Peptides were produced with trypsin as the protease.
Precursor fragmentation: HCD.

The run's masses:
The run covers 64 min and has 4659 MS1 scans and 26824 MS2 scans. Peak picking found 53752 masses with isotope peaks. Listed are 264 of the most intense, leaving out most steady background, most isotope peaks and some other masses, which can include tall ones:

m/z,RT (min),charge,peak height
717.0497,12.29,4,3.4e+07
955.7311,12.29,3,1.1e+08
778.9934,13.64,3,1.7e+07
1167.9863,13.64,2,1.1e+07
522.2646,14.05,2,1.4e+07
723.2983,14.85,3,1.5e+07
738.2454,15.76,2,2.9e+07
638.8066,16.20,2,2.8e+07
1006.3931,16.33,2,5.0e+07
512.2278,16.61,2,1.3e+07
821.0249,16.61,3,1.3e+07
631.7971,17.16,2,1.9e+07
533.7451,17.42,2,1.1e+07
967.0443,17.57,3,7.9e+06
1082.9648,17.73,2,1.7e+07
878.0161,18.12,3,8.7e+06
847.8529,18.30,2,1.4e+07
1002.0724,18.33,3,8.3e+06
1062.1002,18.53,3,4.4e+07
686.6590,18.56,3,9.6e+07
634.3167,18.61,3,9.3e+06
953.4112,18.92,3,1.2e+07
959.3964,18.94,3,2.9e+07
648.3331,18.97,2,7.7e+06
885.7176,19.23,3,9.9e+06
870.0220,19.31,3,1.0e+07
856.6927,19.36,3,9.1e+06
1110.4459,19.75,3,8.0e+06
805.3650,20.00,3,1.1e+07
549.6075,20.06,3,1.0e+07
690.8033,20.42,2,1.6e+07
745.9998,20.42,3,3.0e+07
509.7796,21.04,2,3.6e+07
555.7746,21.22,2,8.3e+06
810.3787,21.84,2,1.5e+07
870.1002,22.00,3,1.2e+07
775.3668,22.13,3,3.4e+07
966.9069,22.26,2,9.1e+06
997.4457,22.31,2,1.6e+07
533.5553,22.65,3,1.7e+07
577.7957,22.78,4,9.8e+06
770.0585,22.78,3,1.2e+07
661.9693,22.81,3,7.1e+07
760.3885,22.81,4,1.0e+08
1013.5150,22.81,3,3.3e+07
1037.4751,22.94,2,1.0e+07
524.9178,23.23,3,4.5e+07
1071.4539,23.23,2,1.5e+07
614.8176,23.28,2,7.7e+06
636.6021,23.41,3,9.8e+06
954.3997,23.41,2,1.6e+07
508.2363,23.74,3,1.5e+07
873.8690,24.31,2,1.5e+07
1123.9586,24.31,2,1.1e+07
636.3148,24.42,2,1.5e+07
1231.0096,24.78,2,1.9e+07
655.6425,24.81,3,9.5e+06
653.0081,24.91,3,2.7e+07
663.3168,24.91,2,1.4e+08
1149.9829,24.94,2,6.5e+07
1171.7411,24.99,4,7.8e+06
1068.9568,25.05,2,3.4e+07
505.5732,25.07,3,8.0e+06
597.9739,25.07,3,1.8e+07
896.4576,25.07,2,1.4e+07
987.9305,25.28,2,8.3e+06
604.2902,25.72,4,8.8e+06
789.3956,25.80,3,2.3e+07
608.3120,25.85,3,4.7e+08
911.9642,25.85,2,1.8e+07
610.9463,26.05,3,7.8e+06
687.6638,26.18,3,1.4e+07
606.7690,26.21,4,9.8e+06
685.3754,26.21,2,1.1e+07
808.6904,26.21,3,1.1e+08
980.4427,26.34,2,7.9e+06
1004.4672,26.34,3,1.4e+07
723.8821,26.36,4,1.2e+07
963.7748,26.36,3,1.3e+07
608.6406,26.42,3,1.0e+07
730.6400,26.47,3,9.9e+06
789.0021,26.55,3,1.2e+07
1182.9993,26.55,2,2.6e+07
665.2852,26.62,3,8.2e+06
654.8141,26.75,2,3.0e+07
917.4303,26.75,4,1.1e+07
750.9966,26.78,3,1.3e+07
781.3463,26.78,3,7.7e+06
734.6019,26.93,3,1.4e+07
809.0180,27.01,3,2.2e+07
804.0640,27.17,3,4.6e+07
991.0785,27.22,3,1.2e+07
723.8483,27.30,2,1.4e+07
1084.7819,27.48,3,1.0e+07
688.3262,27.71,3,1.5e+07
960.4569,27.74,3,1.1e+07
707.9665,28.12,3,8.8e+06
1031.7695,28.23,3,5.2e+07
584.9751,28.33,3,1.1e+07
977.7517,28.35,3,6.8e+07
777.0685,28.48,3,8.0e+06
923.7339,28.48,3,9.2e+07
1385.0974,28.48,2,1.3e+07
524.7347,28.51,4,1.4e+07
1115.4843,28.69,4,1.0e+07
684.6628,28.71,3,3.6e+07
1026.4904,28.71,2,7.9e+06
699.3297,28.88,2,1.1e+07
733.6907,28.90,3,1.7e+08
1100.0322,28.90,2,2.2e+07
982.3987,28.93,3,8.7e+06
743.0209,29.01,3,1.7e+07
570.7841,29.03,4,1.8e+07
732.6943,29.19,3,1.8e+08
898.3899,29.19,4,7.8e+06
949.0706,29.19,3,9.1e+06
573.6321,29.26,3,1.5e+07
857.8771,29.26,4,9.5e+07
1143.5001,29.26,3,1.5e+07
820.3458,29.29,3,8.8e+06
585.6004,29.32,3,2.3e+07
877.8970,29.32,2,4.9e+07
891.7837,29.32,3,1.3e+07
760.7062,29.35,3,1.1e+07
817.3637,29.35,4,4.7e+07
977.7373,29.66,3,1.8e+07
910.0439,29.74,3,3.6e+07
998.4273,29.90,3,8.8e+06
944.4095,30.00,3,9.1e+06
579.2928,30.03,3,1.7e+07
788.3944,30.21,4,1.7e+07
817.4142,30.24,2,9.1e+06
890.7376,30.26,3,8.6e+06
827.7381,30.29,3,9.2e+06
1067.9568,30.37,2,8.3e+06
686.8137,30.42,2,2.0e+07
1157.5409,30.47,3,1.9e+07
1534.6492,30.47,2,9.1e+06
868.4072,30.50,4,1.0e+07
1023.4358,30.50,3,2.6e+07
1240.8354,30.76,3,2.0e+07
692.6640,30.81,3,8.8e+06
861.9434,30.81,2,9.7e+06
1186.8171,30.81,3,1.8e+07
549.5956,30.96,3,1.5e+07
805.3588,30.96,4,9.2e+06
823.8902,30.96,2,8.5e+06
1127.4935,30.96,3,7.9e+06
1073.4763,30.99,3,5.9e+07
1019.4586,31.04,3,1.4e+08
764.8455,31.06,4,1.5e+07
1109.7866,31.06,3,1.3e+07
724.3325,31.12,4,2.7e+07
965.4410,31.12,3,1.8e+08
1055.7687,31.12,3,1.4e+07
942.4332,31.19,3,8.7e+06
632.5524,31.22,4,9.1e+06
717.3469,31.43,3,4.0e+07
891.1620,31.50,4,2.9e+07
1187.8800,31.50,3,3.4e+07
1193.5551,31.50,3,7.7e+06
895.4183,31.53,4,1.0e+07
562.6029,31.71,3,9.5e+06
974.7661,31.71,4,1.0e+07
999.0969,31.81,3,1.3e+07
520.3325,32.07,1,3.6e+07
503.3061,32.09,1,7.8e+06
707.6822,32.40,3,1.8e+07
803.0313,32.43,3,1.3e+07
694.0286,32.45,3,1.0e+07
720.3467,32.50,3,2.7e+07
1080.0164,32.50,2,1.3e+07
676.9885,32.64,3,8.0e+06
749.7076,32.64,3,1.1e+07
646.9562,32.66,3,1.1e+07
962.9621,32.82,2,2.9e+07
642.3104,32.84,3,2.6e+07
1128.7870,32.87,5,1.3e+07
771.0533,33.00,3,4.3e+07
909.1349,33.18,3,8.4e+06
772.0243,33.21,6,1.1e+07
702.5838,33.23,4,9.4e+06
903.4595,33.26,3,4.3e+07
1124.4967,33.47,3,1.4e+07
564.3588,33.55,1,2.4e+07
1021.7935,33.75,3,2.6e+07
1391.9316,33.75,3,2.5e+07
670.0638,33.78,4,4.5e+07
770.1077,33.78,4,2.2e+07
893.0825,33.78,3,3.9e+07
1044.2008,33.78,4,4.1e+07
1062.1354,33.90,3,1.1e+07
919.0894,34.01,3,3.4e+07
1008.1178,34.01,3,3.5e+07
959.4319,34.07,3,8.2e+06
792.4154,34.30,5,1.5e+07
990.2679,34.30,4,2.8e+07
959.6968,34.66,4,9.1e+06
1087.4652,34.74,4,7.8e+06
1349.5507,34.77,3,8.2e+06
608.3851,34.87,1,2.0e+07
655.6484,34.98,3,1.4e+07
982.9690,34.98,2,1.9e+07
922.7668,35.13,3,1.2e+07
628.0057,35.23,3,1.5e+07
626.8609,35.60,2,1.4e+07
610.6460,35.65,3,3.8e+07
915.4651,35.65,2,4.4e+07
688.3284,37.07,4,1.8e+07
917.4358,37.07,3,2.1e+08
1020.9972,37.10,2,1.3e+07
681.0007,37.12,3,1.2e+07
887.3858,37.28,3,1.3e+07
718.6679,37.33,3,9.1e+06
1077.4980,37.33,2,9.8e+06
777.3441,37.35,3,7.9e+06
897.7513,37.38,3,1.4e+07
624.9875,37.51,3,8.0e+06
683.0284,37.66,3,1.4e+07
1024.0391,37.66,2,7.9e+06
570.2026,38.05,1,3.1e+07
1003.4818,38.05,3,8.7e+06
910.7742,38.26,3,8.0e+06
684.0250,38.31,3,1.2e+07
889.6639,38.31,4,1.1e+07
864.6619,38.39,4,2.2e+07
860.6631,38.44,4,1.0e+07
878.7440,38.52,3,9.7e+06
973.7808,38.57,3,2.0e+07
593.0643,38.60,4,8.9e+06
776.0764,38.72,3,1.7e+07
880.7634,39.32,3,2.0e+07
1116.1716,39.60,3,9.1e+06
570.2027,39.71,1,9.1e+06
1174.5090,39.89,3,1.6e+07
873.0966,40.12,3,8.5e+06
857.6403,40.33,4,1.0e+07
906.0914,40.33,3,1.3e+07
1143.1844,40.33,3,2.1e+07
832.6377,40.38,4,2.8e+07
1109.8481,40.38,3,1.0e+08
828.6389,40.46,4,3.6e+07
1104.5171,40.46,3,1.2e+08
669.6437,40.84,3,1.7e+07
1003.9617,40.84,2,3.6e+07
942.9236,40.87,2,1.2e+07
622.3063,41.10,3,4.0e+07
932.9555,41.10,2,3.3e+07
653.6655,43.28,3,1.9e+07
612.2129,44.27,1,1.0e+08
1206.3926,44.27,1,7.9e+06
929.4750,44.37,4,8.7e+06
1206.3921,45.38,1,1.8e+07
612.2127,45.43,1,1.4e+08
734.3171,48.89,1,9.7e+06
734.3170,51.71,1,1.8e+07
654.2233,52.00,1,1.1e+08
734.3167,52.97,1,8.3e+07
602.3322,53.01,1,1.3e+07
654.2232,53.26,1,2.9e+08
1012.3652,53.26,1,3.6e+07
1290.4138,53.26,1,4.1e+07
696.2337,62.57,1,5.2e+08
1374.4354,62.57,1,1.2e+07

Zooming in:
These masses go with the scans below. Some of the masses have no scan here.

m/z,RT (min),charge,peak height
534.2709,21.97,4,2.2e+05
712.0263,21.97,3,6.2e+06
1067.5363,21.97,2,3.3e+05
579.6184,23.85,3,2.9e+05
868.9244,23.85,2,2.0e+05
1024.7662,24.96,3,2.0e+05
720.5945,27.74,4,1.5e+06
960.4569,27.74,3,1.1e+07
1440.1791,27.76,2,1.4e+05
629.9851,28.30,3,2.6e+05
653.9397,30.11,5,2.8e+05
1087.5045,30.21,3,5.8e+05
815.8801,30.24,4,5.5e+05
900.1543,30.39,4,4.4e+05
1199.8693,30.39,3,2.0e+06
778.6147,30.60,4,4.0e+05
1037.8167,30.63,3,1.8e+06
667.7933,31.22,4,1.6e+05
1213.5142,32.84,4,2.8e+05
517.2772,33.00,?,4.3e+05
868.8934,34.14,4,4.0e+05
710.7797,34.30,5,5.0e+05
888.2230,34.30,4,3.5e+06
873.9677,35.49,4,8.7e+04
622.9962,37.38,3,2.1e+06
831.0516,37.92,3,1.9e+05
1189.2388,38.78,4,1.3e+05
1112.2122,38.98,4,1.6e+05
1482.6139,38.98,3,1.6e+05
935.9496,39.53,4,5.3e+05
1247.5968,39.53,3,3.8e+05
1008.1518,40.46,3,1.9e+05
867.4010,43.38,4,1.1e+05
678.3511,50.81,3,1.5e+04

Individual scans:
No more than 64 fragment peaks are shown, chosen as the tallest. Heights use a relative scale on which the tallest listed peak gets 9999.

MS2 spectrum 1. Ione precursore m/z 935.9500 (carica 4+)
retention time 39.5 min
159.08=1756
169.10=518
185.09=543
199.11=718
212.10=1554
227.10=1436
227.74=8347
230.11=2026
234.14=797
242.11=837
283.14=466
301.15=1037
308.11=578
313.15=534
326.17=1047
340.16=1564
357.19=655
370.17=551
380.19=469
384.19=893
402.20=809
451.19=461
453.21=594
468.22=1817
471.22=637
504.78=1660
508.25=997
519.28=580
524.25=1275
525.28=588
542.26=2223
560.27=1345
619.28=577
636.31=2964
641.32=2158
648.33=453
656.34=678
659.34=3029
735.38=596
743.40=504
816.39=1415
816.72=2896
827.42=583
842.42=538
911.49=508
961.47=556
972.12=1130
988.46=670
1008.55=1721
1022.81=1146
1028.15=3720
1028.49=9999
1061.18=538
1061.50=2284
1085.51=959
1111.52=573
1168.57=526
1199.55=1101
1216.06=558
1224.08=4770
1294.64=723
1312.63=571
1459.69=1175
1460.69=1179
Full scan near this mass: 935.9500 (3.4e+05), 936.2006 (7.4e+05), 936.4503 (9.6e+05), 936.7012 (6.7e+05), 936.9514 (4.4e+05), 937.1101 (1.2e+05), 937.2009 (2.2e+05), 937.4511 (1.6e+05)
Candidate: SAAATSAVPAPNQQPEVFC[Carbamidomethyl]NQIFINNEWHDAVSK (almost certain)
Identified fragments:
| m/z | ion |
|---|---|
| 234.14 | y_2 |
| 519.28 | y_5 |
| 656.34 | y_6 |
| 842.42 | y_7 |
| 1085.51 | y_9 |
| 1199.55 | y_10 |
| 1312.63 | y_11 |
| 1459.69 | y_12 |
| 1061.50 | y_17(2+) |
| 1224.08 | y_20(2+) |
| 816.39 | y_20(3+) |
| 972.12 | y_24(3+) |
| 1028.15 | y_26(3+) |
| 1061.18 | y_27(3+) |
| 159.08 | b_2 |
| 230.11 | b_3 |
| 301.15 | b_4 |
| 402.20 | b_5 |
| 560.27 | b_7 |
| 659.34 | b_8 |
| 827.42 | b_10 |
| 1294.64 | b_14 |
| 212.10 | b_3-H2O |
| 283.14 | b_4-H2O |
| 384.19 | b_5-H2O |
| 471.22 | b_6-H2O |
| 542.26 | b_7-H2O |
| 641.32 | b_8-H2O |
| 169.10 | internal PA |
| 199.11 | internal PE-CO |
| 227.10 | internal PE |
| 308.11 | internal FC[Carbamidomethyl] |
| 326.17 | internal PEV |
| 340.16 | internal PNQ |
| 380.19 | internal PAPN |
| 468.22 | internal PNQQ |
| 508.25 | internal PAPNQ |
| 636.31 | internal PAPNQQ |
| 816.72 | y_20(3+) iso1 |
| 1028.49 | y_26(3+) iso1 |
| 1460.69 | y_12 iso1 |

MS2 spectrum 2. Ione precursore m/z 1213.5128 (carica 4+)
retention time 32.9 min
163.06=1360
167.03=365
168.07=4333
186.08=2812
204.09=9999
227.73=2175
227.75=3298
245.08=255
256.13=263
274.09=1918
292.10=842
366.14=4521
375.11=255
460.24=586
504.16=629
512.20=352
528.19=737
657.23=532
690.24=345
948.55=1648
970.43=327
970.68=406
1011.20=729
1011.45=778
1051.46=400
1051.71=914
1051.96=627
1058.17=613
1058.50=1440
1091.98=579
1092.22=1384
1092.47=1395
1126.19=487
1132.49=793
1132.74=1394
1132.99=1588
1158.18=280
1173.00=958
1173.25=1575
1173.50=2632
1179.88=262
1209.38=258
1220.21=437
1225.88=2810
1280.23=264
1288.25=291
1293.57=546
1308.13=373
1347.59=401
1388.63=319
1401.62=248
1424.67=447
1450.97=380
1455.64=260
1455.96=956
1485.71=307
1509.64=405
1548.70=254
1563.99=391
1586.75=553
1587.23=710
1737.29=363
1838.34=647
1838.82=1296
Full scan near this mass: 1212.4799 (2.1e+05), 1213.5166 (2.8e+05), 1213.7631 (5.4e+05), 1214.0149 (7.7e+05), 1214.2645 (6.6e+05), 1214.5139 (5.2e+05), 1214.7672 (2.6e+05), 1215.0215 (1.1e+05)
Candidate: no peptide assigned

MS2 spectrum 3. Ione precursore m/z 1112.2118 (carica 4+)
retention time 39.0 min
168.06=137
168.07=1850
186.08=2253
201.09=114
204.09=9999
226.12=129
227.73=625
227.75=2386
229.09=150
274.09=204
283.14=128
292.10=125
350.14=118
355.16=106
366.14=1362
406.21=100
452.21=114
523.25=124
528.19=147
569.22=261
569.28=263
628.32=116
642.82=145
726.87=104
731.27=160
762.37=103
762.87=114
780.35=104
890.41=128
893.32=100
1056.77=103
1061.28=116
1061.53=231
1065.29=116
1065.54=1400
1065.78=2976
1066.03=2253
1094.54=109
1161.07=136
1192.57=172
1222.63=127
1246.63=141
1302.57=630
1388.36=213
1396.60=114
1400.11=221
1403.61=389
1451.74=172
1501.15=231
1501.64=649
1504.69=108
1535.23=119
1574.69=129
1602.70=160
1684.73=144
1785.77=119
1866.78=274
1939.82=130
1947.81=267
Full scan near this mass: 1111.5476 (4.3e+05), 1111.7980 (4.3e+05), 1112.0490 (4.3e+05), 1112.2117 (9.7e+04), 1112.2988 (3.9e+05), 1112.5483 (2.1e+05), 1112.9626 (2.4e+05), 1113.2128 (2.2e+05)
Candidate: NNMDFSIC[Carbamidomethyl]ISNVTPEDAGTYYC[Carbamidomethyl]VK with an N-glycan of about 1648 Da, composition not settled (highly likely)
Identified fragments:
| m/z | ion |
|---|---|
| 406.21 | y_3 |
| 569.28 | y_4 |
| 890.41 | y_7 |
| 1302.57 | y_11 |
| 1403.61 | y_12 |
| 229.09 | b_2 |
| 1947.81 | b_18-H2O |
| 168.07 | oxonium HexNAc-2H2O |
| 186.08 | oxonium HexNAc-H2O |
| 204.09 | oxonium HexNAc |
| 366.14 | oxonium HexHexNAc |
| 528.19 | oxonium Hex2HexNAc |
| 1501.15 | Y1(2+) |
| 1602.70 | Y2(2+) |
| 1501.64 | Y1(2+) iso1 |

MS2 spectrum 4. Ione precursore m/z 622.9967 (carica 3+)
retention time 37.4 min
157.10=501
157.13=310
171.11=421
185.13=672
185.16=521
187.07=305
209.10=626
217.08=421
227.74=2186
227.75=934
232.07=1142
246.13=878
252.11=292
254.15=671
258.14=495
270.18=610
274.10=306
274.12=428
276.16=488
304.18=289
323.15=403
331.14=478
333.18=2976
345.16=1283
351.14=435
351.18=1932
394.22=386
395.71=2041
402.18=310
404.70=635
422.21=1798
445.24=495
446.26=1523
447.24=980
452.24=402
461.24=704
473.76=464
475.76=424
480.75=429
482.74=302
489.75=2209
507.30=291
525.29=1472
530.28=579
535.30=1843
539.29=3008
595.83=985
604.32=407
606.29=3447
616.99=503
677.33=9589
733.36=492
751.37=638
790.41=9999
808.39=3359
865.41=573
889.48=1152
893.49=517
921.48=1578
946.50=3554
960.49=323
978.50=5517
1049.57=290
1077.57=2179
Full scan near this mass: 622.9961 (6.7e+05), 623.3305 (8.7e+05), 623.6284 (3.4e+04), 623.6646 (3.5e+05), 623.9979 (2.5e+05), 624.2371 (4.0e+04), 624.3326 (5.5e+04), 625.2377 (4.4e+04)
Candidate: VNHALSEGLGVIAC[Carbamidomethyl]IGEK (almost certain)
Identified fragments:
| m/z | ion |
|---|---|
| 276.16 | y_2 |
| 333.18 | y_3 |
| 446.26 | y_4 |
| 606.29 | y_5 |
| 677.33 | y_6 |
| 790.41 | y_7 |
| 395.71 | y_7(2+) |
| 889.48 | y_8 |
| 445.24 | y_8(2+) |
| 946.50 | y_9 |
| 473.76 | y_9(2+) |
| 351.18 | b_3 |
| 422.21 | b_4 |
| 535.30 | b_5 |
| 751.37 | b_7 |
| 808.39 | b_8 |
| 404.70 | b_8(2+) |
| 921.48 | b_9 |
| 461.24 | b_9(2+) |
| 978.50 | b_10 |
| 489.75 | b_10(2+) |
| 1077.57 | b_11 |
| 539.29 | b_11(2+) |
| 595.83 | b_12(2+) |
| 258.14 | y_2-H2O |
| 604.32 | b_6-H2O |
| 733.36 | b_7-H2O |
| 452.24 | b_9-H2O(2+) |
| 960.49 | b_10-H2O |
| 480.75 | b_10-H2O(2+) |
| 530.28 | b_11-H2O(2+) |
| 394.22 | a_4 |
| 507.30 | a_5 |
| 893.49 | a_9 |
| 1049.57 | a_11 |
| 616.99 | precursor-H2O(3+) |
| 157.10 | internal GV |
| 157.13 | internal AL-CO |
| 171.11 | internal GL |
| 185.13 | internal AL |
| 187.07 | internal EG |
| 209.10 | internal HA |
| 217.08 | internal SE |
| 232.07 | internal AC[Carbamidomethyl] |
| 246.13 | internal C[Carbamidomethyl]I-CO |
| 252.11 | internal NH |
| 270.18 | internal LGV |
| 274.10 | internal SEG |
| 274.12 | internal C[Carbamidomethyl]I |
| 323.15 | internal NHA |
| 331.14 | internal C[Carbamidomethyl]IG |
| 345.16 | internal IAC[Carbamidomethyl] |
| 402.18 | internal AC[Carbamidomethyl]IG |

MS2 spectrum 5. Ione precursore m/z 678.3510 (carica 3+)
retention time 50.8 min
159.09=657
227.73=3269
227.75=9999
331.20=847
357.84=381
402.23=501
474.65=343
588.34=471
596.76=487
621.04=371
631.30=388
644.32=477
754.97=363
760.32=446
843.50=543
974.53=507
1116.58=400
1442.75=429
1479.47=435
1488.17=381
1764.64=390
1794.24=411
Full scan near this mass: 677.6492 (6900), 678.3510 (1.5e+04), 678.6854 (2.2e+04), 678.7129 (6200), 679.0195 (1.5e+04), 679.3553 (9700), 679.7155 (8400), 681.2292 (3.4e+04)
Candidate: DSWNSGIISVMAALSVAPSK (highly likely)
Identified fragments:
| m/z | ion |
|---|---|
| 331.20 | y_3 |
| 402.23 | y_4 |
| 588.34 | y_6 |
| 843.50 | y_9 |
| 974.53 | y_10 |
| 760.32 | b_7 |
| 159.09 | W immonium |

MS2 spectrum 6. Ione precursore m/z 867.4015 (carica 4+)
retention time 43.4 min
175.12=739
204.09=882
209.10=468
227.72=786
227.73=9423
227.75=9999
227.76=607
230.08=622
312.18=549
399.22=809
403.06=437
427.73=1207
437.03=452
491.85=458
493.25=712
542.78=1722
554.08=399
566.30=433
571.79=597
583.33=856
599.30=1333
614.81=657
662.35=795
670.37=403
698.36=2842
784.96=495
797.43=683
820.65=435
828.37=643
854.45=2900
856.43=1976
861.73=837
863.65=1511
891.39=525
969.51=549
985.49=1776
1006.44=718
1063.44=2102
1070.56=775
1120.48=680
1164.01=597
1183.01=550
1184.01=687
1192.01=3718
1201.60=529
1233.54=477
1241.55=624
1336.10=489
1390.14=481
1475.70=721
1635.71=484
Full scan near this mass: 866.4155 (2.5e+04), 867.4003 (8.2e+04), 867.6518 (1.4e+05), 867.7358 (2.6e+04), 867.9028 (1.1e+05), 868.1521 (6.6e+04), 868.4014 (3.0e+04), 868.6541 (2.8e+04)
Candidate: HAYLNVVGMVGSIDNDFC[Carbamidomethyl]GTDMTIGTDSALHR (almost certain)
Identified fragments:
| m/z | ion |
|---|---|
| 175.12 | y_1 |
| 312.18 | y_2 |
| 583.33 | y_5 |
| 856.43 | y_8 |
| 969.51 | y_9 |
| 1070.56 | y_10 |
| 1201.60 | y_11 |
| 891.39 | y_16(2+) |
| 1063.44 | y_19(2+) |
| 1192.01 | y_22(2+) |
| 1241.55 | y_23(2+) |
| 209.10 | b_2 |
| 599.30 | b_5 |
| 698.36 | b_6 |
| 797.43 | b_7 |
| 399.22 | b_7(2+) |
| 854.45 | b_8 |
| 427.73 | b_8(2+) |
| 985.49 | b_9 |
| 493.25 | b_9(2+) |
| 542.78 | b_10(2+) |
| 614.81 | b_12(2+) |
| 566.30 | y_5-NH3 |
| 1183.01 | y_22-H2O(2+) |
| 662.35 | b_13-H2O(2+) |
| 230.08 | internal DN |

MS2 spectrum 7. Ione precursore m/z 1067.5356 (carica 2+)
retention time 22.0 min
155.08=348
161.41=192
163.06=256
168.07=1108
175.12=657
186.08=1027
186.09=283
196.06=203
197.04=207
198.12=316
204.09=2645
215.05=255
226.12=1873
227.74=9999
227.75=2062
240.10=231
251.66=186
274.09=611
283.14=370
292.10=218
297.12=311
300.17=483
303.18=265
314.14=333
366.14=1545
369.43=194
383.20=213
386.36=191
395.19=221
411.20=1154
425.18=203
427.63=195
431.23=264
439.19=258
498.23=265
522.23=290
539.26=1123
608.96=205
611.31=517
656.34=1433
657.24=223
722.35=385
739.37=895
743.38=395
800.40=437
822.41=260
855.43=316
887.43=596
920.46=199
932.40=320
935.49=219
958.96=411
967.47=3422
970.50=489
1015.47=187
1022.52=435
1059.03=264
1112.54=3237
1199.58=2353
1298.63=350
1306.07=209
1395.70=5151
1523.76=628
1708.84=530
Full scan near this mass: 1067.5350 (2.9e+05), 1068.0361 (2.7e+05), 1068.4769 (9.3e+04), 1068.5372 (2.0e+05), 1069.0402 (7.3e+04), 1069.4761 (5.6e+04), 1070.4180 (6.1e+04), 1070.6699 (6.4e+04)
Candidate: LSPQGQQPVSPQSGSPQQQR (almost certain)
Identified fragments:
| m/z | ion |
|---|---|
| 175.12 | y_1 |
| 303.18 | y_2 |
| 431.23 | y_3 |
| 656.34 | y_5 |
| 743.38 | y_6 |
| 800.40 | y_7 |
| 887.43 | y_8 |
| 1112.54 | y_10 |
| 1199.58 | y_11 |
| 1298.63 | y_12 |
| 1395.70 | y_13 |
| 1523.76 | y_14 |
| 1708.84 | y_16 |
| 967.47 | y_18(2+) |
| 611.31 | b_6 |
| 739.37 | b_7 |
| 935.49 | b_9 |
| 1022.52 | b_10 |
| 958.96 | y_18-NH3(2+) |
| 722.35 | b_7-NH3 |
| 1059.03 | precursor-NH3(2+) |
| 186.09 | internal QG |
| 198.12 | internal PQ-CO |
| 226.12 | internal PQ |
| 283.14 | internal PQG |
| 314.14 | internal QGQ |
| 411.20 | internal PQGQ |
| 539.26 | internal PQGQQ |

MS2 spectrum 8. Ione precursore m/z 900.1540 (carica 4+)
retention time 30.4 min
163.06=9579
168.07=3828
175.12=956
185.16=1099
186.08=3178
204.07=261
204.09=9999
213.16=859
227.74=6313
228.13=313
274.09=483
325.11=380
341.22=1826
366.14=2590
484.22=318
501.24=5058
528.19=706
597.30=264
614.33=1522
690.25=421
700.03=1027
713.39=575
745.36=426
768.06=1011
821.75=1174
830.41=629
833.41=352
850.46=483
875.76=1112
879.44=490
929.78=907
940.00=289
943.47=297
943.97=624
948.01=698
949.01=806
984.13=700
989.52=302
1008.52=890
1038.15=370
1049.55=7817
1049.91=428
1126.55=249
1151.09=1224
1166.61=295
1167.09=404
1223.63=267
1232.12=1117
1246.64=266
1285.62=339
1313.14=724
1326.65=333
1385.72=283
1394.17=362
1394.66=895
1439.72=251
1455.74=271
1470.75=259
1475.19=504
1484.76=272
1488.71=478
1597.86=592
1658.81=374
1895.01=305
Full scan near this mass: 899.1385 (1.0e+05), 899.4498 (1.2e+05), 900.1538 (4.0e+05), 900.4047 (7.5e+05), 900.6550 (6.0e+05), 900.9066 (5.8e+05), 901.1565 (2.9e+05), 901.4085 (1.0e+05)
Candidate: LVQVGIYN[Glycan:HexNAc2Hex8]GTHVIPNDR (highly likely)
Identified fragments:
| m/z | ion |
|---|---|
| 175.12 | y_1 |
| 501.24 | y_4 |
| 614.33 | y_5 |
| 713.39 | y_6 |
| 850.46 | y_7 |
| 1008.52 | y_9 |
| 1285.62 | y_11 |
| 1455.74 | y_13 |
| 213.16 | b_2 |
| 341.22 | b_3 |
| 484.22 | y_4-NH3 |
| 597.30 | y_5-NH3 |
| 185.16 | a_2 |
| 168.07 | oxonium HexNAc-2H2O |
| 186.08 | oxonium HexNAc-H2O |
| 204.09 | oxonium HexNAc |
| 366.14 | oxonium HexHexNAc |
| 528.19 | oxonium Hex2HexNAc |
| 700.03 | Y1(3+) |
| 821.75 | Y3(3+) |
| 875.76 | Y4(3+) |
| 929.78 | Y5(3+) |
| 948.01 | Y0(2+) |
| 1049.55 | Y1(2+) |
| 1151.09 | Y2(2+) |
| 1232.12 | Y3(2+) |
| 1313.14 | Y4(2+) |
| 1394.17 | Y5(2+) |
| 1895.01 | Y0 |
| 228.13 | internal VQ |

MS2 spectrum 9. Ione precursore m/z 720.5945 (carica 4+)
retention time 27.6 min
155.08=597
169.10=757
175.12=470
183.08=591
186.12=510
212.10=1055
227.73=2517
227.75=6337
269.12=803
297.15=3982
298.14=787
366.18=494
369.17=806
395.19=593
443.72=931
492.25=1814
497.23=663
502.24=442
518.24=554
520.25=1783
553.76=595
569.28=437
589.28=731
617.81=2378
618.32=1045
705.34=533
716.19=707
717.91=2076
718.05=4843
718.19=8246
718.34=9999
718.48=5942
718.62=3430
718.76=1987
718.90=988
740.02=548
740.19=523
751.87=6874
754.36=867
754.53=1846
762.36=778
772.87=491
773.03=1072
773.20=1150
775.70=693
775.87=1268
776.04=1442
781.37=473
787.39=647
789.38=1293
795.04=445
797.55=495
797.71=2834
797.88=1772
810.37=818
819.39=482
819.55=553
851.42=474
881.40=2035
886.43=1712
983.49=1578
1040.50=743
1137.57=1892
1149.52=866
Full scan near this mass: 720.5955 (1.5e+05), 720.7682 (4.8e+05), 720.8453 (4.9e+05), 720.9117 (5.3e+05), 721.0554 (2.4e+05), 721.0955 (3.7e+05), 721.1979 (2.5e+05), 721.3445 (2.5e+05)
Candidate: [Acetyl]-SAPAQPPAEGTEGAAPGGGPPGPPPNTTSNR (highly likely)
Identified fragments:
| m/z | ion |
|---|---|
| 175.12 | y_1 |
| 789.38 | y_7 |
| 395.19 | y_7(2+) |
| 886.43 | y_8 |
| 443.72 | y_8(2+) |
| 983.49 | y_9 |
| 492.25 | y_9(2+) |
| 1040.50 | y_10 |
| 1137.57 | y_11 |
| 569.28 | y_11(2+) |
| 617.81 | y_12(2+) |
| 751.87 | y_16(2+) |
| 787.39 | y_17(2+) |
| 851.42 | y_19(2+) |
| 298.14 | b_3 |
| 369.17 | b_4 |
| 497.23 | b_5 |
| 183.08 | b_2-H2O |
| 212.10 | internal PGG |
| 269.12 | internal PGGG |
| 297.15 | internal PAQ |
| 366.18 | internal PGGGP |

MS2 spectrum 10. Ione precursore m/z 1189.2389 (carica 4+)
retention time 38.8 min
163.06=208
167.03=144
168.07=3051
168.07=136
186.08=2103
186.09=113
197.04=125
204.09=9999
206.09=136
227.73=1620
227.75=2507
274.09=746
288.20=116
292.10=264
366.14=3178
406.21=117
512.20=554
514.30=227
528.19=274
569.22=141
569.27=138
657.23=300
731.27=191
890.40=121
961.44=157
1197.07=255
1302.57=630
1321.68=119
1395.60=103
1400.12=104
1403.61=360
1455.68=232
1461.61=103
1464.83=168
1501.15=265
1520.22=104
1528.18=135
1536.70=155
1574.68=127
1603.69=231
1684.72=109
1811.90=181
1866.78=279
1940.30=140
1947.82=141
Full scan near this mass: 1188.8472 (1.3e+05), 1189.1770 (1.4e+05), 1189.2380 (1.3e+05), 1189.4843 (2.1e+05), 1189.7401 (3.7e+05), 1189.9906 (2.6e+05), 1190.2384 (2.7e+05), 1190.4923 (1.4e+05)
Candidate: not identified

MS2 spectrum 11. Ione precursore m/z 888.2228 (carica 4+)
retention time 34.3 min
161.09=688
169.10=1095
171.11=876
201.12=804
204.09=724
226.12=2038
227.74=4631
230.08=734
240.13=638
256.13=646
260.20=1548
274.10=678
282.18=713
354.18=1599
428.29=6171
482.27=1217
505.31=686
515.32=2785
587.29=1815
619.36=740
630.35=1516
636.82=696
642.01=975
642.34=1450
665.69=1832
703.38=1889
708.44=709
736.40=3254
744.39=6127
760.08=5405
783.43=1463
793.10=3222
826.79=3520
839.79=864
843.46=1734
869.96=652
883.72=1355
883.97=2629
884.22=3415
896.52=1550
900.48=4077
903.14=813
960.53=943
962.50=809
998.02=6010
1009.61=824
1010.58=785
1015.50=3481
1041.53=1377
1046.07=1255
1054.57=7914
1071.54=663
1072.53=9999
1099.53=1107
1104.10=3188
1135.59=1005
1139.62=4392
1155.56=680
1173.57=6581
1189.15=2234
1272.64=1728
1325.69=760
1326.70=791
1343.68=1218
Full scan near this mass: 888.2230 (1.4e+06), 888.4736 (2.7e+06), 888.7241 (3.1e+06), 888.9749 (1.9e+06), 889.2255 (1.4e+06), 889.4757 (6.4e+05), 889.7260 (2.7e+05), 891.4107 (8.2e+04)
Candidate: TSPQQKLIIVEGC[Carbamidomethyl]QRQGAIVAVTGDGVNDSPALK (almost certain)
Identified fragments:
| m/z | ion |
|---|---|
| 260.20 | y_2 |
| 428.29 | y_4 |
| 515.32 | y_5 |
| 630.35 | y_6 |
| 744.39 | y_7 |
| 843.46 | y_8 |
| 900.48 | y_9 |
| 1015.50 | y_10 |
| 1072.53 | y_11 |
| 1173.57 | y_12 |
| 587.29 | y_12(2+) |
| 1272.64 | y_13 |
| 636.82 | y_13(2+) |
| 1343.68 | y_14 |
| 783.43 | b_7 |
| 896.52 | b_8 |
| 1009.61 | b_9 |
| 505.31 | b_9(2+) |
| 619.36 | b_11(2+) |
| 869.96 | b_15(2+) |
| 962.50 | b_17(2+) |
| 642.01 | b_17(3+) |
| 998.02 | b_18(2+) |
| 665.69 | b_18(3+) |
| 1054.57 | b_19(2+) |
| 703.38 | b_19(3+) |
| 1104.10 | b_20(2+) |
| 736.40 | b_20(3+) |
| 1139.62 | b_21(2+) |
| 760.08 | b_21(3+) |
| 1189.15 | b_22(2+) |
| 793.10 | b_22(3+) |
| 826.79 | b_23(3+) |
| 1325.69 | b_25(2+) |
| 903.14 | b_26(3+) |
| 1041.53 | b_30(3+) |
| 1155.56 | y_12-H2O |
| 161.09 | a_2 |
| 883.72 | precursor-H2O(4+) |
| 883.97 | precursor-NH3(4+) |
| 169.10 | internal PA |
| 171.11 | internal VA |
| 201.12 | internal VT |
| 226.12 | internal PQ |
| 230.08 | internal ND |
| 256.13 | internal SPA |
| 274.10 | internal TGD |
| 282.18 | internal PAL |
| 354.18 | internal PQQ |
| 482.27 | internal PQQK |
| 708.44 | internal PQQKLI |
| 642.34 | b_17(3+) iso1 |
| 884.22 | precursor-NH3(4+) iso1 |

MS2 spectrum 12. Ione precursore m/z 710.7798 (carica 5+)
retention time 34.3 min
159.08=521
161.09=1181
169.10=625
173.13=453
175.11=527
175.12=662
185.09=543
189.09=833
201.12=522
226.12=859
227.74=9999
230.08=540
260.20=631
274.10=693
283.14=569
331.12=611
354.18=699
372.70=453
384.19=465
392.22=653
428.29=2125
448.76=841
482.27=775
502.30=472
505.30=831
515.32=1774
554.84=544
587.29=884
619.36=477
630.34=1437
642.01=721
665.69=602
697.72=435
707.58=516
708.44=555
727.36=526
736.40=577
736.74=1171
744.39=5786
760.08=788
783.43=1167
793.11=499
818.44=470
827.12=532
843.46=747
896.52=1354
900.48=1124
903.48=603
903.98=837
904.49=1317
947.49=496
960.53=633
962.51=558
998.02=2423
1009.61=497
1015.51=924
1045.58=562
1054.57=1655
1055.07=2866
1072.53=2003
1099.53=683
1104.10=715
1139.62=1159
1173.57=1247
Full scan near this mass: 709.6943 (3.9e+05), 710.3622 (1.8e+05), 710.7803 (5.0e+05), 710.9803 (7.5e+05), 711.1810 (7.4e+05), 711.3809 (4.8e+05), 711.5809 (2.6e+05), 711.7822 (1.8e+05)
The same neutral mass as scan 11, at another charge and at about the same time. The peaks in common include that scan's y_6, y_7, y_8, y_9, y_10, y_11, y_12 and y_12(2+).
Candidate: TSPQQKLIIVEGC[Carbamidomethyl]QRQGAIVAVTGDGVNDSPALK (almost certain)
Identified fragments:
| m/z | ion |
|---|---|
| 260.20 | y_2 |
| 428.29 | y_4 |
| 515.32 | y_5 |
| 630.34 | y_6 |
| 744.39 | y_7 |
| 372.70 | y_7(2+) |
| 843.46 | y_8 |
| 900.48 | y_9 |
| 1015.51 | y_10 |
| 1072.53 | y_11 |
| 1173.57 | y_12 |
| 587.29 | y_12(2+) |
| 189.09 | b_2 |
| 783.43 | b_7 |
| 392.22 | b_7(2+) |
| 896.52 | b_8 |
| 448.76 | b_8(2+) |
| 1009.61 | b_9 |
| 505.30 | b_9(2+) |
| 554.84 | b_10(2+) |
| 619.36 | b_11(2+) |
| 962.51 | b_17(2+) |
| 642.01 | b_17(3+) |
| 998.02 | b_18(2+) |
| 665.69 | b_18(3+) |
| 1054.57 | b_19(2+) |
| 1104.10 | b_20(2+) |
| 736.40 | b_20(3+) |
| 1139.62 | b_21(2+) |
| 760.08 | b_21(3+) |
| 793.11 | b_22(3+) |
| 727.36 | y_7-NH3 |
| 161.09 | a_2 |
| 159.08 | internal TG |
| 169.10 | internal PA |
| 173.13 | internal VT-CO |
| 185.09 | internal SP |
| 201.12 | internal VT |
| 226.12 | internal PQ |
| 230.08 | internal ND |
| 274.10 | internal TGD |
| 331.12 | internal TGDG |
| 354.18 | internal PQQ |
| 482.27 | internal PQQK |
| 708.44 | internal PQQKLI |
| 736.74 | b_20(3+) iso1 |
| 1055.07 | b_19(2+) iso1 |

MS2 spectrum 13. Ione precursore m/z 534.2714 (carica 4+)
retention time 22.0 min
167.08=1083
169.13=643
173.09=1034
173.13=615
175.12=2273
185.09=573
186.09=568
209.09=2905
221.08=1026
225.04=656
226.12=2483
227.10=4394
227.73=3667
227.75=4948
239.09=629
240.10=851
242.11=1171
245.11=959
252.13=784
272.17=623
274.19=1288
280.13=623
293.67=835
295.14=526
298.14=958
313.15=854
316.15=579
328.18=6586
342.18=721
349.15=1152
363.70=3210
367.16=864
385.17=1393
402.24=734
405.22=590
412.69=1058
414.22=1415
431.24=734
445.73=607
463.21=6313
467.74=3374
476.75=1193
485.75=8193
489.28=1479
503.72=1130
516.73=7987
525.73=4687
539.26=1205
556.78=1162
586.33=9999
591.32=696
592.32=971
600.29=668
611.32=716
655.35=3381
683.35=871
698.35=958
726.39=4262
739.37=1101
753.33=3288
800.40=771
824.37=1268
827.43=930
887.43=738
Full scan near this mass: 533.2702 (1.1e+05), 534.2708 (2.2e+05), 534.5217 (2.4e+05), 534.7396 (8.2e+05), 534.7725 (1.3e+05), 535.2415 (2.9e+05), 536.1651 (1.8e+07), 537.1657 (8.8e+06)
Same neutral mass as scan 7, at another charge and at about the same time. Recurring here: scan 7's b_6, b_7, y_1, y_3, y_7 and y_8.
Candidate: LSPQGQQPVSPQSGSPQQQR (highly likely)
Identified fragments:
| m/z | ion |
|---|---|
| 175.12 | y_1 |
| 431.24 | y_3 |
| 800.40 | y_7 |
| 887.43 | y_8 |
| 556.78 | y_10(2+) |
| 600.29 | y_11(2+) |
| 698.35 | y_13(2+) |
| 611.32 | b_6 |
| 739.37 | b_7 |
| 173.13 | a_2 |

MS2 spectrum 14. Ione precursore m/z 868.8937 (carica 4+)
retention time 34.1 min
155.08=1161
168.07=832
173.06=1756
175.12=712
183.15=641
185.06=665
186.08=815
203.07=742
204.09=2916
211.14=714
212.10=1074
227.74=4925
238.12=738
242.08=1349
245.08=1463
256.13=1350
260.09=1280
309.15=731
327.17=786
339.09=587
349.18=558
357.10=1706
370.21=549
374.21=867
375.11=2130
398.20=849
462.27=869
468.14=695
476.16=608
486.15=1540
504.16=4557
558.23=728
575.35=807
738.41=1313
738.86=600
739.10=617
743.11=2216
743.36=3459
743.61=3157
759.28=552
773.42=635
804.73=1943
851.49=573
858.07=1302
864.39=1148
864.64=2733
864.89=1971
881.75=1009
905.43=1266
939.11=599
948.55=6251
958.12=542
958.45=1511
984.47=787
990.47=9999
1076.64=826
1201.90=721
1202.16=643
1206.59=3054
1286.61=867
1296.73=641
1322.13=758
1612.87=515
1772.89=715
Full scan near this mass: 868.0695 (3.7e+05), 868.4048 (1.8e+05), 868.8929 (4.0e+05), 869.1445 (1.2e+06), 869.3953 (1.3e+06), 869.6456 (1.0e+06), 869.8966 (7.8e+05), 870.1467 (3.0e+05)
Candidate: DGSDEPGTAAC[Carbamidomethyl]PNGSFHC[Carbamidomethyl]TNTGYKPLYILSSR (almost certain)
Identified fragments:
| m/z | ion |
|---|---|
| 175.12 | y_1 |
| 349.18 | y_3 |
| 462.27 | y_4 |
| 575.35 | y_5 |
| 738.41 | y_6 |
| 851.49 | y_7 |
| 948.55 | y_8 |
| 1076.64 | y_9 |
| 1296.73 | y_11 |
| 1612.87 | y_14 |
| 1772.89 | y_15 |
| 1206.59 | y_21(2+) |
| 804.73 | y_21(3+) |
| 1286.61 | y_22(2+) |
| 858.07 | y_22(3+) |
| 1322.13 | y_23(2+) |
| 881.75 | y_23(3+) |
| 905.43 | y_24(3+) |
| 939.11 | y_25(3+) |
| 958.12 | y_26(3+) |
| 990.47 | y_27(3+) |
| 173.06 | b_2 |
| 260.09 | b_3 |
| 375.11 | b_4 |
| 504.16 | b_5 |
| 759.28 | b_8 |
| 242.08 | b_3-H2O |
| 357.10 | b_4-H2O |
| 486.15 | b_5-H2O |
| 476.16 | a_5 |
| 864.39 | precursor-H2O(4+) |
| 864.64 | precursor-NH3(4+) |
| 155.08 | internal PG |
| 183.15 | internal PL-CO |
| 185.06 | internal SD-H2O |
| 203.07 | internal SD |
| 211.14 | internal PL |
| 212.10 | internal PN |
| 238.12 | internal PGT-H2O |
| 245.08 | internal DE |
| 256.13 | internal PGT |
| 327.17 | internal PGTA |
| 374.21 | internal PLY |
| 398.20 | internal PGTAA |
| 558.23 | internal PGTAAC[Carbamidomethyl] |
| 864.89 | precursor-NH3(4+) iso1 |
| 958.45 | y_26(3+) iso1 |

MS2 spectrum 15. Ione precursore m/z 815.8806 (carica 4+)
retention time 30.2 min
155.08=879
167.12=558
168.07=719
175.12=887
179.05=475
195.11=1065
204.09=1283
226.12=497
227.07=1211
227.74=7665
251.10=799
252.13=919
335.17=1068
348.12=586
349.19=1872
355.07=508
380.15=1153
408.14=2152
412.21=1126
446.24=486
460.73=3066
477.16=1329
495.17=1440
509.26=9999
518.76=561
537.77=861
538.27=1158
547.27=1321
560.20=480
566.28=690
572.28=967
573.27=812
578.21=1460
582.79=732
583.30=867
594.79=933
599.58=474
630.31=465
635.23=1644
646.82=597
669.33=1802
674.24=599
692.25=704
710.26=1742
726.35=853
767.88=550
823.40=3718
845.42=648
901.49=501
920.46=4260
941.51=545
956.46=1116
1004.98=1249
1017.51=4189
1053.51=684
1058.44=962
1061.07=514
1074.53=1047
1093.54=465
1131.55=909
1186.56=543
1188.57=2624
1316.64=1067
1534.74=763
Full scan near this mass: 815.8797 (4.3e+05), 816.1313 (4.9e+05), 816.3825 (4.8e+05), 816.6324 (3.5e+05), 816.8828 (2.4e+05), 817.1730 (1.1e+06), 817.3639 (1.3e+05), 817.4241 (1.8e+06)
Candidate: [Acetyl]-SDYSTGGPPPGPPPPAGGGGGAAGAGGGPPPGPPGAGDR (almost certain)
Identified fragments:
| m/z | ion |
|---|---|
| 175.12 | y_1 |
| 572.28 | y_6 |
| 669.33 | y_7 |
| 335.17 | y_7(2+) |
| 726.35 | y_8 |
| 823.40 | y_9 |
| 412.21 | y_9(2+) |
| 920.46 | y_10 |
| 460.73 | y_10(2+) |
| 1017.51 | y_11 |
| 509.26 | y_11(2+) |
| 1074.53 | y_12 |
| 537.77 | y_12(2+) |
| 1131.55 | y_13 |
| 566.28 | y_13(2+) |
| 1188.57 | y_14 |
| 594.79 | y_14(2+) |
| 630.31 | y_15(2+) |
| 1316.64 | y_16 |
| 956.46 | y_25(2+) |
| 1004.98 | y_26(2+) |
| 1053.51 | y_27(2+) |
| 408.14 | b_3 |
| 495.17 | b_4 |
| 710.26 | b_7 |
| 1058.44 | b_11 |
| 227.07 | b_2-H2O |
| 477.16 | b_4-H2O |
| 578.21 | b_5-H2O |
| 635.23 | b_6-H2O |
| 692.25 | b_7-H2O |
| 380.15 | a_3 |
| 155.08 | internal GP |
| 167.12 | internal PP-CO |
| 195.11 | internal PP |
| 226.12 | internal PAG |
| 251.10 | internal YS |
| 252.13 | internal GPP |
| 349.19 | internal GPPP |
| 446.24 | internal PPPGP |
| 538.27 | y_12(2+) iso1 |

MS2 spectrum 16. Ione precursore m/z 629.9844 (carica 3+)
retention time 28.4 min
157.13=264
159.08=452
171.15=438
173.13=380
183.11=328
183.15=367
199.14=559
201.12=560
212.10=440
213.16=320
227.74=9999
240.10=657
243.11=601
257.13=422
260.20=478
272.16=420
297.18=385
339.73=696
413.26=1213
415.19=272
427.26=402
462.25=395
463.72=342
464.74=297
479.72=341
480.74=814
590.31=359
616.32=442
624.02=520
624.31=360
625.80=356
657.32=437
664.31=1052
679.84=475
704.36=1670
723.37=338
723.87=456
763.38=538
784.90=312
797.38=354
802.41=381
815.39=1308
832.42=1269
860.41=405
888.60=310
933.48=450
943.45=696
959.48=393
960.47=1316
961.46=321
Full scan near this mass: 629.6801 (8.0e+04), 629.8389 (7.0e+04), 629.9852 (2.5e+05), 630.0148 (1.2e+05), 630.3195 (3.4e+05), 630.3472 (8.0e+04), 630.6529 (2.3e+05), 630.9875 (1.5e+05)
Candidate: ASQQELSALQQNQSDLK (almost certain)
Identified fragments:
| m/z | ion |
|---|---|
| 260.20 | y_2 |
| 462.25 | y_4 |
| 590.31 | y_5 |
| 704.36 | y_6 |
| 832.42 | y_7 |
| 960.47 | y_8 |
| 480.74 | y_8(2+) |
| 616.32 | y_11(2+) |
| 159.08 | b_2 |
| 415.19 | b_4 |
| 657.32 | b_6 |
| 815.39 | b_8 |
| 943.45 | y_8-NH3 |
| 797.38 | b_8-H2O |
| 624.31 | precursor-NH3(3+) |
| 272.16 | internal LSA |

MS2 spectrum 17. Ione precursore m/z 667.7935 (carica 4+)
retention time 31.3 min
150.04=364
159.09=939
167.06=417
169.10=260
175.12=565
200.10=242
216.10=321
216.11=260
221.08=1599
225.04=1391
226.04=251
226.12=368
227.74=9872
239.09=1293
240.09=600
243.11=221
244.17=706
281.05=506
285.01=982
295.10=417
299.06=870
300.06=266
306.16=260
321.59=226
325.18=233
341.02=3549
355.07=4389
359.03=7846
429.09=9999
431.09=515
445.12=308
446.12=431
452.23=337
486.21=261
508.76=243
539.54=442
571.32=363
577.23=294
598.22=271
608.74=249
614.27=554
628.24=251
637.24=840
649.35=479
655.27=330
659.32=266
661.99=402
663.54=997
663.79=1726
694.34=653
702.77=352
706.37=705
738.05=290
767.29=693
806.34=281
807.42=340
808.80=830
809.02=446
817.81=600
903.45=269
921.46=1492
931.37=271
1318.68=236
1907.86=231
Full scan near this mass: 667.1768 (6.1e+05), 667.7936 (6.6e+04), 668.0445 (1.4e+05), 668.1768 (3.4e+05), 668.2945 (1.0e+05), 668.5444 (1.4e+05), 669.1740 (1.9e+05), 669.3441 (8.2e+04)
Candidate: VQHC[Carbamidomethyl]HYC[Carbamidomethyl]SGSGMETINTGPFVMR (almost certain)
Identified fragments:
| m/z | ion |
|---|---|
| 175.12 | y_1 |
| 306.16 | y_2 |
| 649.35 | y_5 |
| 325.18 | y_5(2+) |
| 706.37 | y_6 |
| 807.42 | y_7 |
| 921.46 | y_8 |
| 608.74 | b_10(2+) |
| 637.24 | b_11(2+) |
| 702.77 | b_12(2+) |
| 767.29 | b_13(2+) |
| 817.81 | b_14(2+) |
| 931.37 | b_16(2+) |
| 903.45 | y_8-H2O |
| 452.23 | y_8-H2O(2+) |
| 508.76 | y_9-H2O(2+) |
| 628.24 | b_11-H2O(2+) |
| 808.80 | b_14-H2O(2+) |
| 663.54 | precursor-NH3(4+) |
| 663.79 | precursor-NH3(4+) iso1 |

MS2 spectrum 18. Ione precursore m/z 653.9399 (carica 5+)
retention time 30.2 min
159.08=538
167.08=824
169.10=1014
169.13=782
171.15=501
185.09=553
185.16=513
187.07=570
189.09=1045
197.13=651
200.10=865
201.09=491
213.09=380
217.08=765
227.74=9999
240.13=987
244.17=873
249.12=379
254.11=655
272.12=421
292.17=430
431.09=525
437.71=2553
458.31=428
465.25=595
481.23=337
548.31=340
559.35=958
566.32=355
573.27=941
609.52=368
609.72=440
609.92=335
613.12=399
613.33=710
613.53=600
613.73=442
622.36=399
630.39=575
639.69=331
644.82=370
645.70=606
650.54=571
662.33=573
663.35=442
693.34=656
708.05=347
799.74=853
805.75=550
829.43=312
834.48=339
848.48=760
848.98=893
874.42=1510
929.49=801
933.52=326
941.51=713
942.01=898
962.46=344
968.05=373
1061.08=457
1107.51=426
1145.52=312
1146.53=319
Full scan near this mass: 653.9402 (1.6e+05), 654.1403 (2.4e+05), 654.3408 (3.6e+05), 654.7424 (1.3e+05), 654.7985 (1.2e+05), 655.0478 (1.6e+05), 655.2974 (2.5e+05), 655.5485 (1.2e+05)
Candidate: ADPVLLNNHSNLKPAPTVPAAPSSPDTTSEPK (about even)
Identified fragments:
| m/z | ion |
|---|---|
| 244.17 | y_2 |
| 662.33 | y_6 |
| 874.42 | y_8 |
| 437.71 | y_8(2+) |
| 481.23 | y_9(2+) |
| 1145.52 | y_11 |
| 573.27 | y_11(2+) |
| 187.07 | b_2 |
| 941.51 | b_18(2+) |
| 1061.08 | b_21(2+) |
| 159.08 | a_2 |
| 650.54 | precursor-NH3(5+) |
| 240.13 | internal PAA |
| 254.11 | internal PSS-H2O |
| 272.12 | internal PSS |
| 942.01 | b_18(2+) iso1 |
| 1146.53 | y_11 iso1 |

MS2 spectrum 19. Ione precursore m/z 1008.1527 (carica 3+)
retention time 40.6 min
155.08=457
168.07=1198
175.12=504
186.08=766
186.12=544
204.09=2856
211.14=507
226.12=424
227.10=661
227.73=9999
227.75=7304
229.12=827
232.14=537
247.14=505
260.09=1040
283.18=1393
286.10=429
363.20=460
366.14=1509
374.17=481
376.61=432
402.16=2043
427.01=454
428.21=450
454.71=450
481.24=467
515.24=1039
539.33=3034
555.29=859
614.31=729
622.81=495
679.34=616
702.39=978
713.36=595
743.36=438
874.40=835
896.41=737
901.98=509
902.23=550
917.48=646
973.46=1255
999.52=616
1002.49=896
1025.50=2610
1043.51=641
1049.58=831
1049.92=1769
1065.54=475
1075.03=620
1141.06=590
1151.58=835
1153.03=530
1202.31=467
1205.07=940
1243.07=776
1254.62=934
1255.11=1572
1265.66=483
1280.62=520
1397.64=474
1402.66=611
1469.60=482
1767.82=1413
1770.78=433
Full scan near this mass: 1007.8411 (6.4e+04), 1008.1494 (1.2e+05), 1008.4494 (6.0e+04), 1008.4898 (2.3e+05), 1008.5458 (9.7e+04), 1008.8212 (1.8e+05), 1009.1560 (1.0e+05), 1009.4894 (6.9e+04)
Candidate: SGDAAIVEMVPGKPMC[Carbamidomethyl]VESFSQYPPLGR (almost certain)
Identified fragments:
| m/z | ion |
|---|---|
| 175.12 | y_1 |
| 232.14 | y_2 |
| 539.33 | y_5 |
| 702.39 | y_6 |
| 917.48 | y_8 |
| 1151.58 | y_10 |
| 1280.62 | y_11 |
| 1767.82 | y_15 |
| 1025.50 | y_18(2+) |
| 1075.03 | y_19(2+) |
| 1205.07 | y_21(2+) |
| 1254.62 | y_22(2+) |
| 260.09 | b_3 |
| 402.16 | b_5 |
| 515.24 | b_6 |
| 614.31 | b_7 |
| 743.36 | b_8 |
| 874.40 | b_9 |
| 973.46 | b_10 |
| 374.17 | a_5 |
| 283.18 | internal PGK |

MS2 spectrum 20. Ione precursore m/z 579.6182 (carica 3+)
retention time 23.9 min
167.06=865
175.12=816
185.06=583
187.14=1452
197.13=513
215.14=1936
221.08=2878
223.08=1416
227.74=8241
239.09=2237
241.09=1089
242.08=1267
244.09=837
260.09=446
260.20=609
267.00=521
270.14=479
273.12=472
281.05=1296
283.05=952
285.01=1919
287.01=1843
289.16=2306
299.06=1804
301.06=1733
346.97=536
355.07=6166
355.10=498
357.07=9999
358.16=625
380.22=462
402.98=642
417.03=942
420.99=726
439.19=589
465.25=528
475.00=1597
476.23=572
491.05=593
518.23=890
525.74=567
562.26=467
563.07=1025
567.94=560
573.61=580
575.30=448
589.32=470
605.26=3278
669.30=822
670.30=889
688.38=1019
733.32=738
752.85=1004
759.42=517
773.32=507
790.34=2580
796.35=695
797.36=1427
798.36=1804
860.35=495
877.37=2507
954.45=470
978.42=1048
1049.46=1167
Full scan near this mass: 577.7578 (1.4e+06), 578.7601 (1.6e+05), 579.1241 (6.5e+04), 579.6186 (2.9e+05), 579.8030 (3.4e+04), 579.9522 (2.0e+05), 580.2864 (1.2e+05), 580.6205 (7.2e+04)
Candidate: ITSSSLVATSGQSNDNR (almost certain)
Identified fragments:
| m/z | ion |
|---|---|
| 175.12 | y_1 |
| 289.16 | y_2 |
| 518.23 | y_4 |
| 605.26 | y_5 |
| 733.32 | y_6 |
| 790.34 | y_7 |
| 877.37 | y_8 |
| 439.19 | y_8(2+) |
| 978.42 | y_9 |
| 1049.46 | y_10 |
| 215.14 | b_2 |
| 476.23 | b_5 |
| 589.32 | b_6 |
| 688.38 | b_7 |
| 759.42 | b_8 |
| 358.16 | y_6-H2O(2+) |
| 773.32 | y_7-NH3 |
| 860.35 | y_8-NH3 |
| 752.85 | y_15-H2O(2+) |
| 197.13 | b_2-H2O |
| 187.14 | a_2 |
| 573.61 | precursor-H2O(3+) |
| 273.12 | internal SGQ |

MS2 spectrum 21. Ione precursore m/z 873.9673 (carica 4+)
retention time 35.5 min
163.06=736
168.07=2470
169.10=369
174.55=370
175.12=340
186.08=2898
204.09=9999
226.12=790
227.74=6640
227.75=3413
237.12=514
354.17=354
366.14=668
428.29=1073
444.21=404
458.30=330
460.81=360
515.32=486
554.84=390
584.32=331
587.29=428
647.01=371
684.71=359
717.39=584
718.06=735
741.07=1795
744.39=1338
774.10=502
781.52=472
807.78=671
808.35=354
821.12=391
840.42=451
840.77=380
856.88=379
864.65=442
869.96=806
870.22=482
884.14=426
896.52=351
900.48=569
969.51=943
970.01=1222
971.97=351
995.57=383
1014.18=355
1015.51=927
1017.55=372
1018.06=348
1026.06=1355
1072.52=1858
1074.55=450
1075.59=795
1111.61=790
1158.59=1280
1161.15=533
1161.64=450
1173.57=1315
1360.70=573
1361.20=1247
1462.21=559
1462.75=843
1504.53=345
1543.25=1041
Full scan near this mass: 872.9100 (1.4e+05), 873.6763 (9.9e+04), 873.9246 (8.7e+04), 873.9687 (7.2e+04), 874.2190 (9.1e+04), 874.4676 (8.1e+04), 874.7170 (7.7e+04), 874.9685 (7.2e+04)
Relative to scan 11, this peptide measures about 57.02 Da lighter. Shared peaks include scan 11's y_4, y_5, y_7, y_9, y_10, y_11, y_12 and y_12(2+). Moved by the same mass, divided by the ion's charge: scan 11's b_18(2+) to 969.51, b_19(2+) to 1026.06, b_20(2+) to 1075.59, b_20(3+) to 717.39, b_21(3+) to 741.07.
Candidate: TSPQQKLIIVEGCQRQGAIVAVTGDGVNDSPALK (highly likely)
Identified fragments:
| m/z | ion |
|---|---|
| 428.29 | y_4 |
| 515.32 | y_5 |
| 744.39 | y_7 |
| 900.48 | y_9 |
| 1015.51 | y_10 |
| 1072.52 | y_11 |
| 1173.57 | y_12 |
| 587.29 | y_12(2+) |
| 896.52 | b_8 |
| 554.84 | b_10(2+) |
| 969.51 | b_18(2+) |
| 1026.06 | b_19(2+) |
| 1075.59 | b_20(2+) |
| 717.39 | b_20(3+) |
| 741.07 | b_21(3+) |
| 774.10 | b_22(3+) |
| 807.78 | b_23(3+) |
| 884.14 | b_26(3+) |
| 1017.55 | b_19-NH3(2+) |
| 354.17 | internal PQQ |
| 970.01 | b_18(2+) iso1 |

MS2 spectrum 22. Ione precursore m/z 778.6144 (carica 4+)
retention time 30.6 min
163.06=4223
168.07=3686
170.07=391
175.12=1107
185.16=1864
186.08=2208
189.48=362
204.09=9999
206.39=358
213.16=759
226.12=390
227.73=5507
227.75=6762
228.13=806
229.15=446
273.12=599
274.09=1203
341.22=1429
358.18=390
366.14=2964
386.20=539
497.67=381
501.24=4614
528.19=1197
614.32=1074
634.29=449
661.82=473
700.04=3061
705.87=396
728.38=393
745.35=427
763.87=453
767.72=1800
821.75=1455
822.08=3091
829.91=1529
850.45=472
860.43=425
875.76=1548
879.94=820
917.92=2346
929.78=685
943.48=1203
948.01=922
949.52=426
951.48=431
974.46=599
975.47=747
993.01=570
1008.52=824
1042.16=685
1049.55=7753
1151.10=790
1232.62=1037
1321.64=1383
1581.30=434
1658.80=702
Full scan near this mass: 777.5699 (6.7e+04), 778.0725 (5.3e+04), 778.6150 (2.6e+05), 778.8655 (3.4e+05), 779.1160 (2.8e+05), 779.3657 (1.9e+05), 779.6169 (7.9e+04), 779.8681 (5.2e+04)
Candidate: LVQVGIYN[Glycan:HexNAc2Hex5]GTHVIPNDR (highly likely)
Identified fragments:
| m/z | ion |
|---|---|
| 175.12 | y_1 |
| 501.24 | y_4 |
| 614.32 | y_5 |
| 850.45 | y_7 |
| 1008.52 | y_9 |
| 728.38 | y_13(2+) |
| 213.16 | b_2 |
| 341.22 | b_3 |
| 273.12 | y_2-NH3 |
| 185.16 | a_2 |
| 168.07 | oxonium HexNAc-2H2O |
| 186.08 | oxonium HexNAc-H2O |
| 204.09 | oxonium HexNAc |
| 366.14 | oxonium HexHexNAc |
| 528.19 | oxonium Hex2HexNAc |
| 700.04 | Y1(3+) |
| 767.72 | Y2(3+) |
| 821.75 | Y3(3+) |
| 875.76 | Y4(3+) |
| 929.78 | Y5(3+) |
| 948.01 | Y0(2+) |
| 1049.55 | Y1(2+) |
| 1151.10 | Y2(2+) |
| 228.13 | internal VQ |
| 822.08 | Y3(3+) iso1 |

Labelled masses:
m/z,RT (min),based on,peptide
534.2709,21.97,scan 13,LSPQGQQPVSPQSGSPQQQR
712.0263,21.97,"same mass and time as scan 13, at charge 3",LSPQGQQPVSPQSGSPQQQR
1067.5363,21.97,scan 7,LSPQGQQPVSPQSGSPQQQR
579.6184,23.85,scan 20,ITSSSLVATSGQSNDNR
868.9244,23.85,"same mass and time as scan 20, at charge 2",ITSSSLVATSGQSNDNR
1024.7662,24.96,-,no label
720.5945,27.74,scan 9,[Acetyl]-SAPAQPPAEGTEGAAPGGGPPGPPPNTTSNR
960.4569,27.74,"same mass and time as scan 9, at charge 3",[Acetyl]-SAPAQPPAEGTEGAAPGGGPPGPPPNTTSNR
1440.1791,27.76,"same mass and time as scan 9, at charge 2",[Acetyl]-SAPAQPPAEGTEGAAPGGGPPGPPPNTTSNR
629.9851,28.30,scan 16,ASQQELSALQQNQSDLK
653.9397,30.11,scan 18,ADPVLLNNHSNLKPAPTVPAAPSSPDTTSEPK (uncertain)
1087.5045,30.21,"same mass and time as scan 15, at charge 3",[Acetyl]-SDYSTGGPPPGPPPPAGGGGGAAGAGGGPPPGPPGAGDR
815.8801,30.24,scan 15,[Acetyl]-SDYSTGGPPPGPPPPAGGGGGAAGAGGGPPPGPPGAGDR
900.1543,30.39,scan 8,LVQVGIYN[Glycan:HexNAc2Hex8]GTHVIPNDR
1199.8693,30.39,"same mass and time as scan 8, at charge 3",LVQVGIYN[Glycan:HexNAc2Hex8]GTHVIPNDR
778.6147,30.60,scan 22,LVQVGIYN[Glycan:HexNAc2Hex5]GTHVIPNDR
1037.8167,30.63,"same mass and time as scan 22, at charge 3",LVQVGIYN[Glycan:HexNAc2Hex5]GTHVIPNDR
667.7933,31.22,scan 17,VQHC[Carbamidomethyl]HYC[Carbamidomethyl]SGSGMETINTGPFVMR
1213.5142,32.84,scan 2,no label
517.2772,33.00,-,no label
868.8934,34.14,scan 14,DGSDEPGTAAC[Carbamidomethyl]PNGSFHC[Carbamidomethyl]TNTGYKPLYILSSR
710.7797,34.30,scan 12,TSPQQKLIIVEGC[Carbamidomethyl]QRQGAIVAVTGDGVNDSPALK
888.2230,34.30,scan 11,TSPQQKLIIVEGC[Carbamidomethyl]QRQGAIVAVTGDGVNDSPALK
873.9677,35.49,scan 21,TSPQQKLIIVEGCQRQGAIVAVTGDGVNDSPALK
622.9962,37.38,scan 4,VNHALSEGLGVIAC[Carbamidomethyl]IGEK
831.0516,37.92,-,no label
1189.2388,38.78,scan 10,no label
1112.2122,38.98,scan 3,"NNMDFSIC[Carbamidomethyl]ISNVTPEDAGTYYC[Carbamidomethyl]VK, glycosylated (about 1648 Da of glycan, composition uncertain)"
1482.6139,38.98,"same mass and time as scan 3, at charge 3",NNMDFSIC[Carbamidomethyl]ISNVTPEDAGTYYC[Carbamidomethyl]VK carrying about 1648 Da of N-glycan of unsettled composition
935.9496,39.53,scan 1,SAAATSAVPAPNQQPEVFC[Carbamidomethyl]NQIFINNEWHDAVSK
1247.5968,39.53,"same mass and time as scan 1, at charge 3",SAAATSAVPAPNQQPEVFC[Carbamidomethyl]NQIFINNEWHDAVSK
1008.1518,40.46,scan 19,SGDAAIVEMVPGKPMC[Carbamidomethyl]VESFSQYPPLGR
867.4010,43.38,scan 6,HAYLNVVGMVGSIDNDFC[Carbamidomethyl]GTDMTIGTDSALHR
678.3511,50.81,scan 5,DSWNSGIISVMAALSVAPSK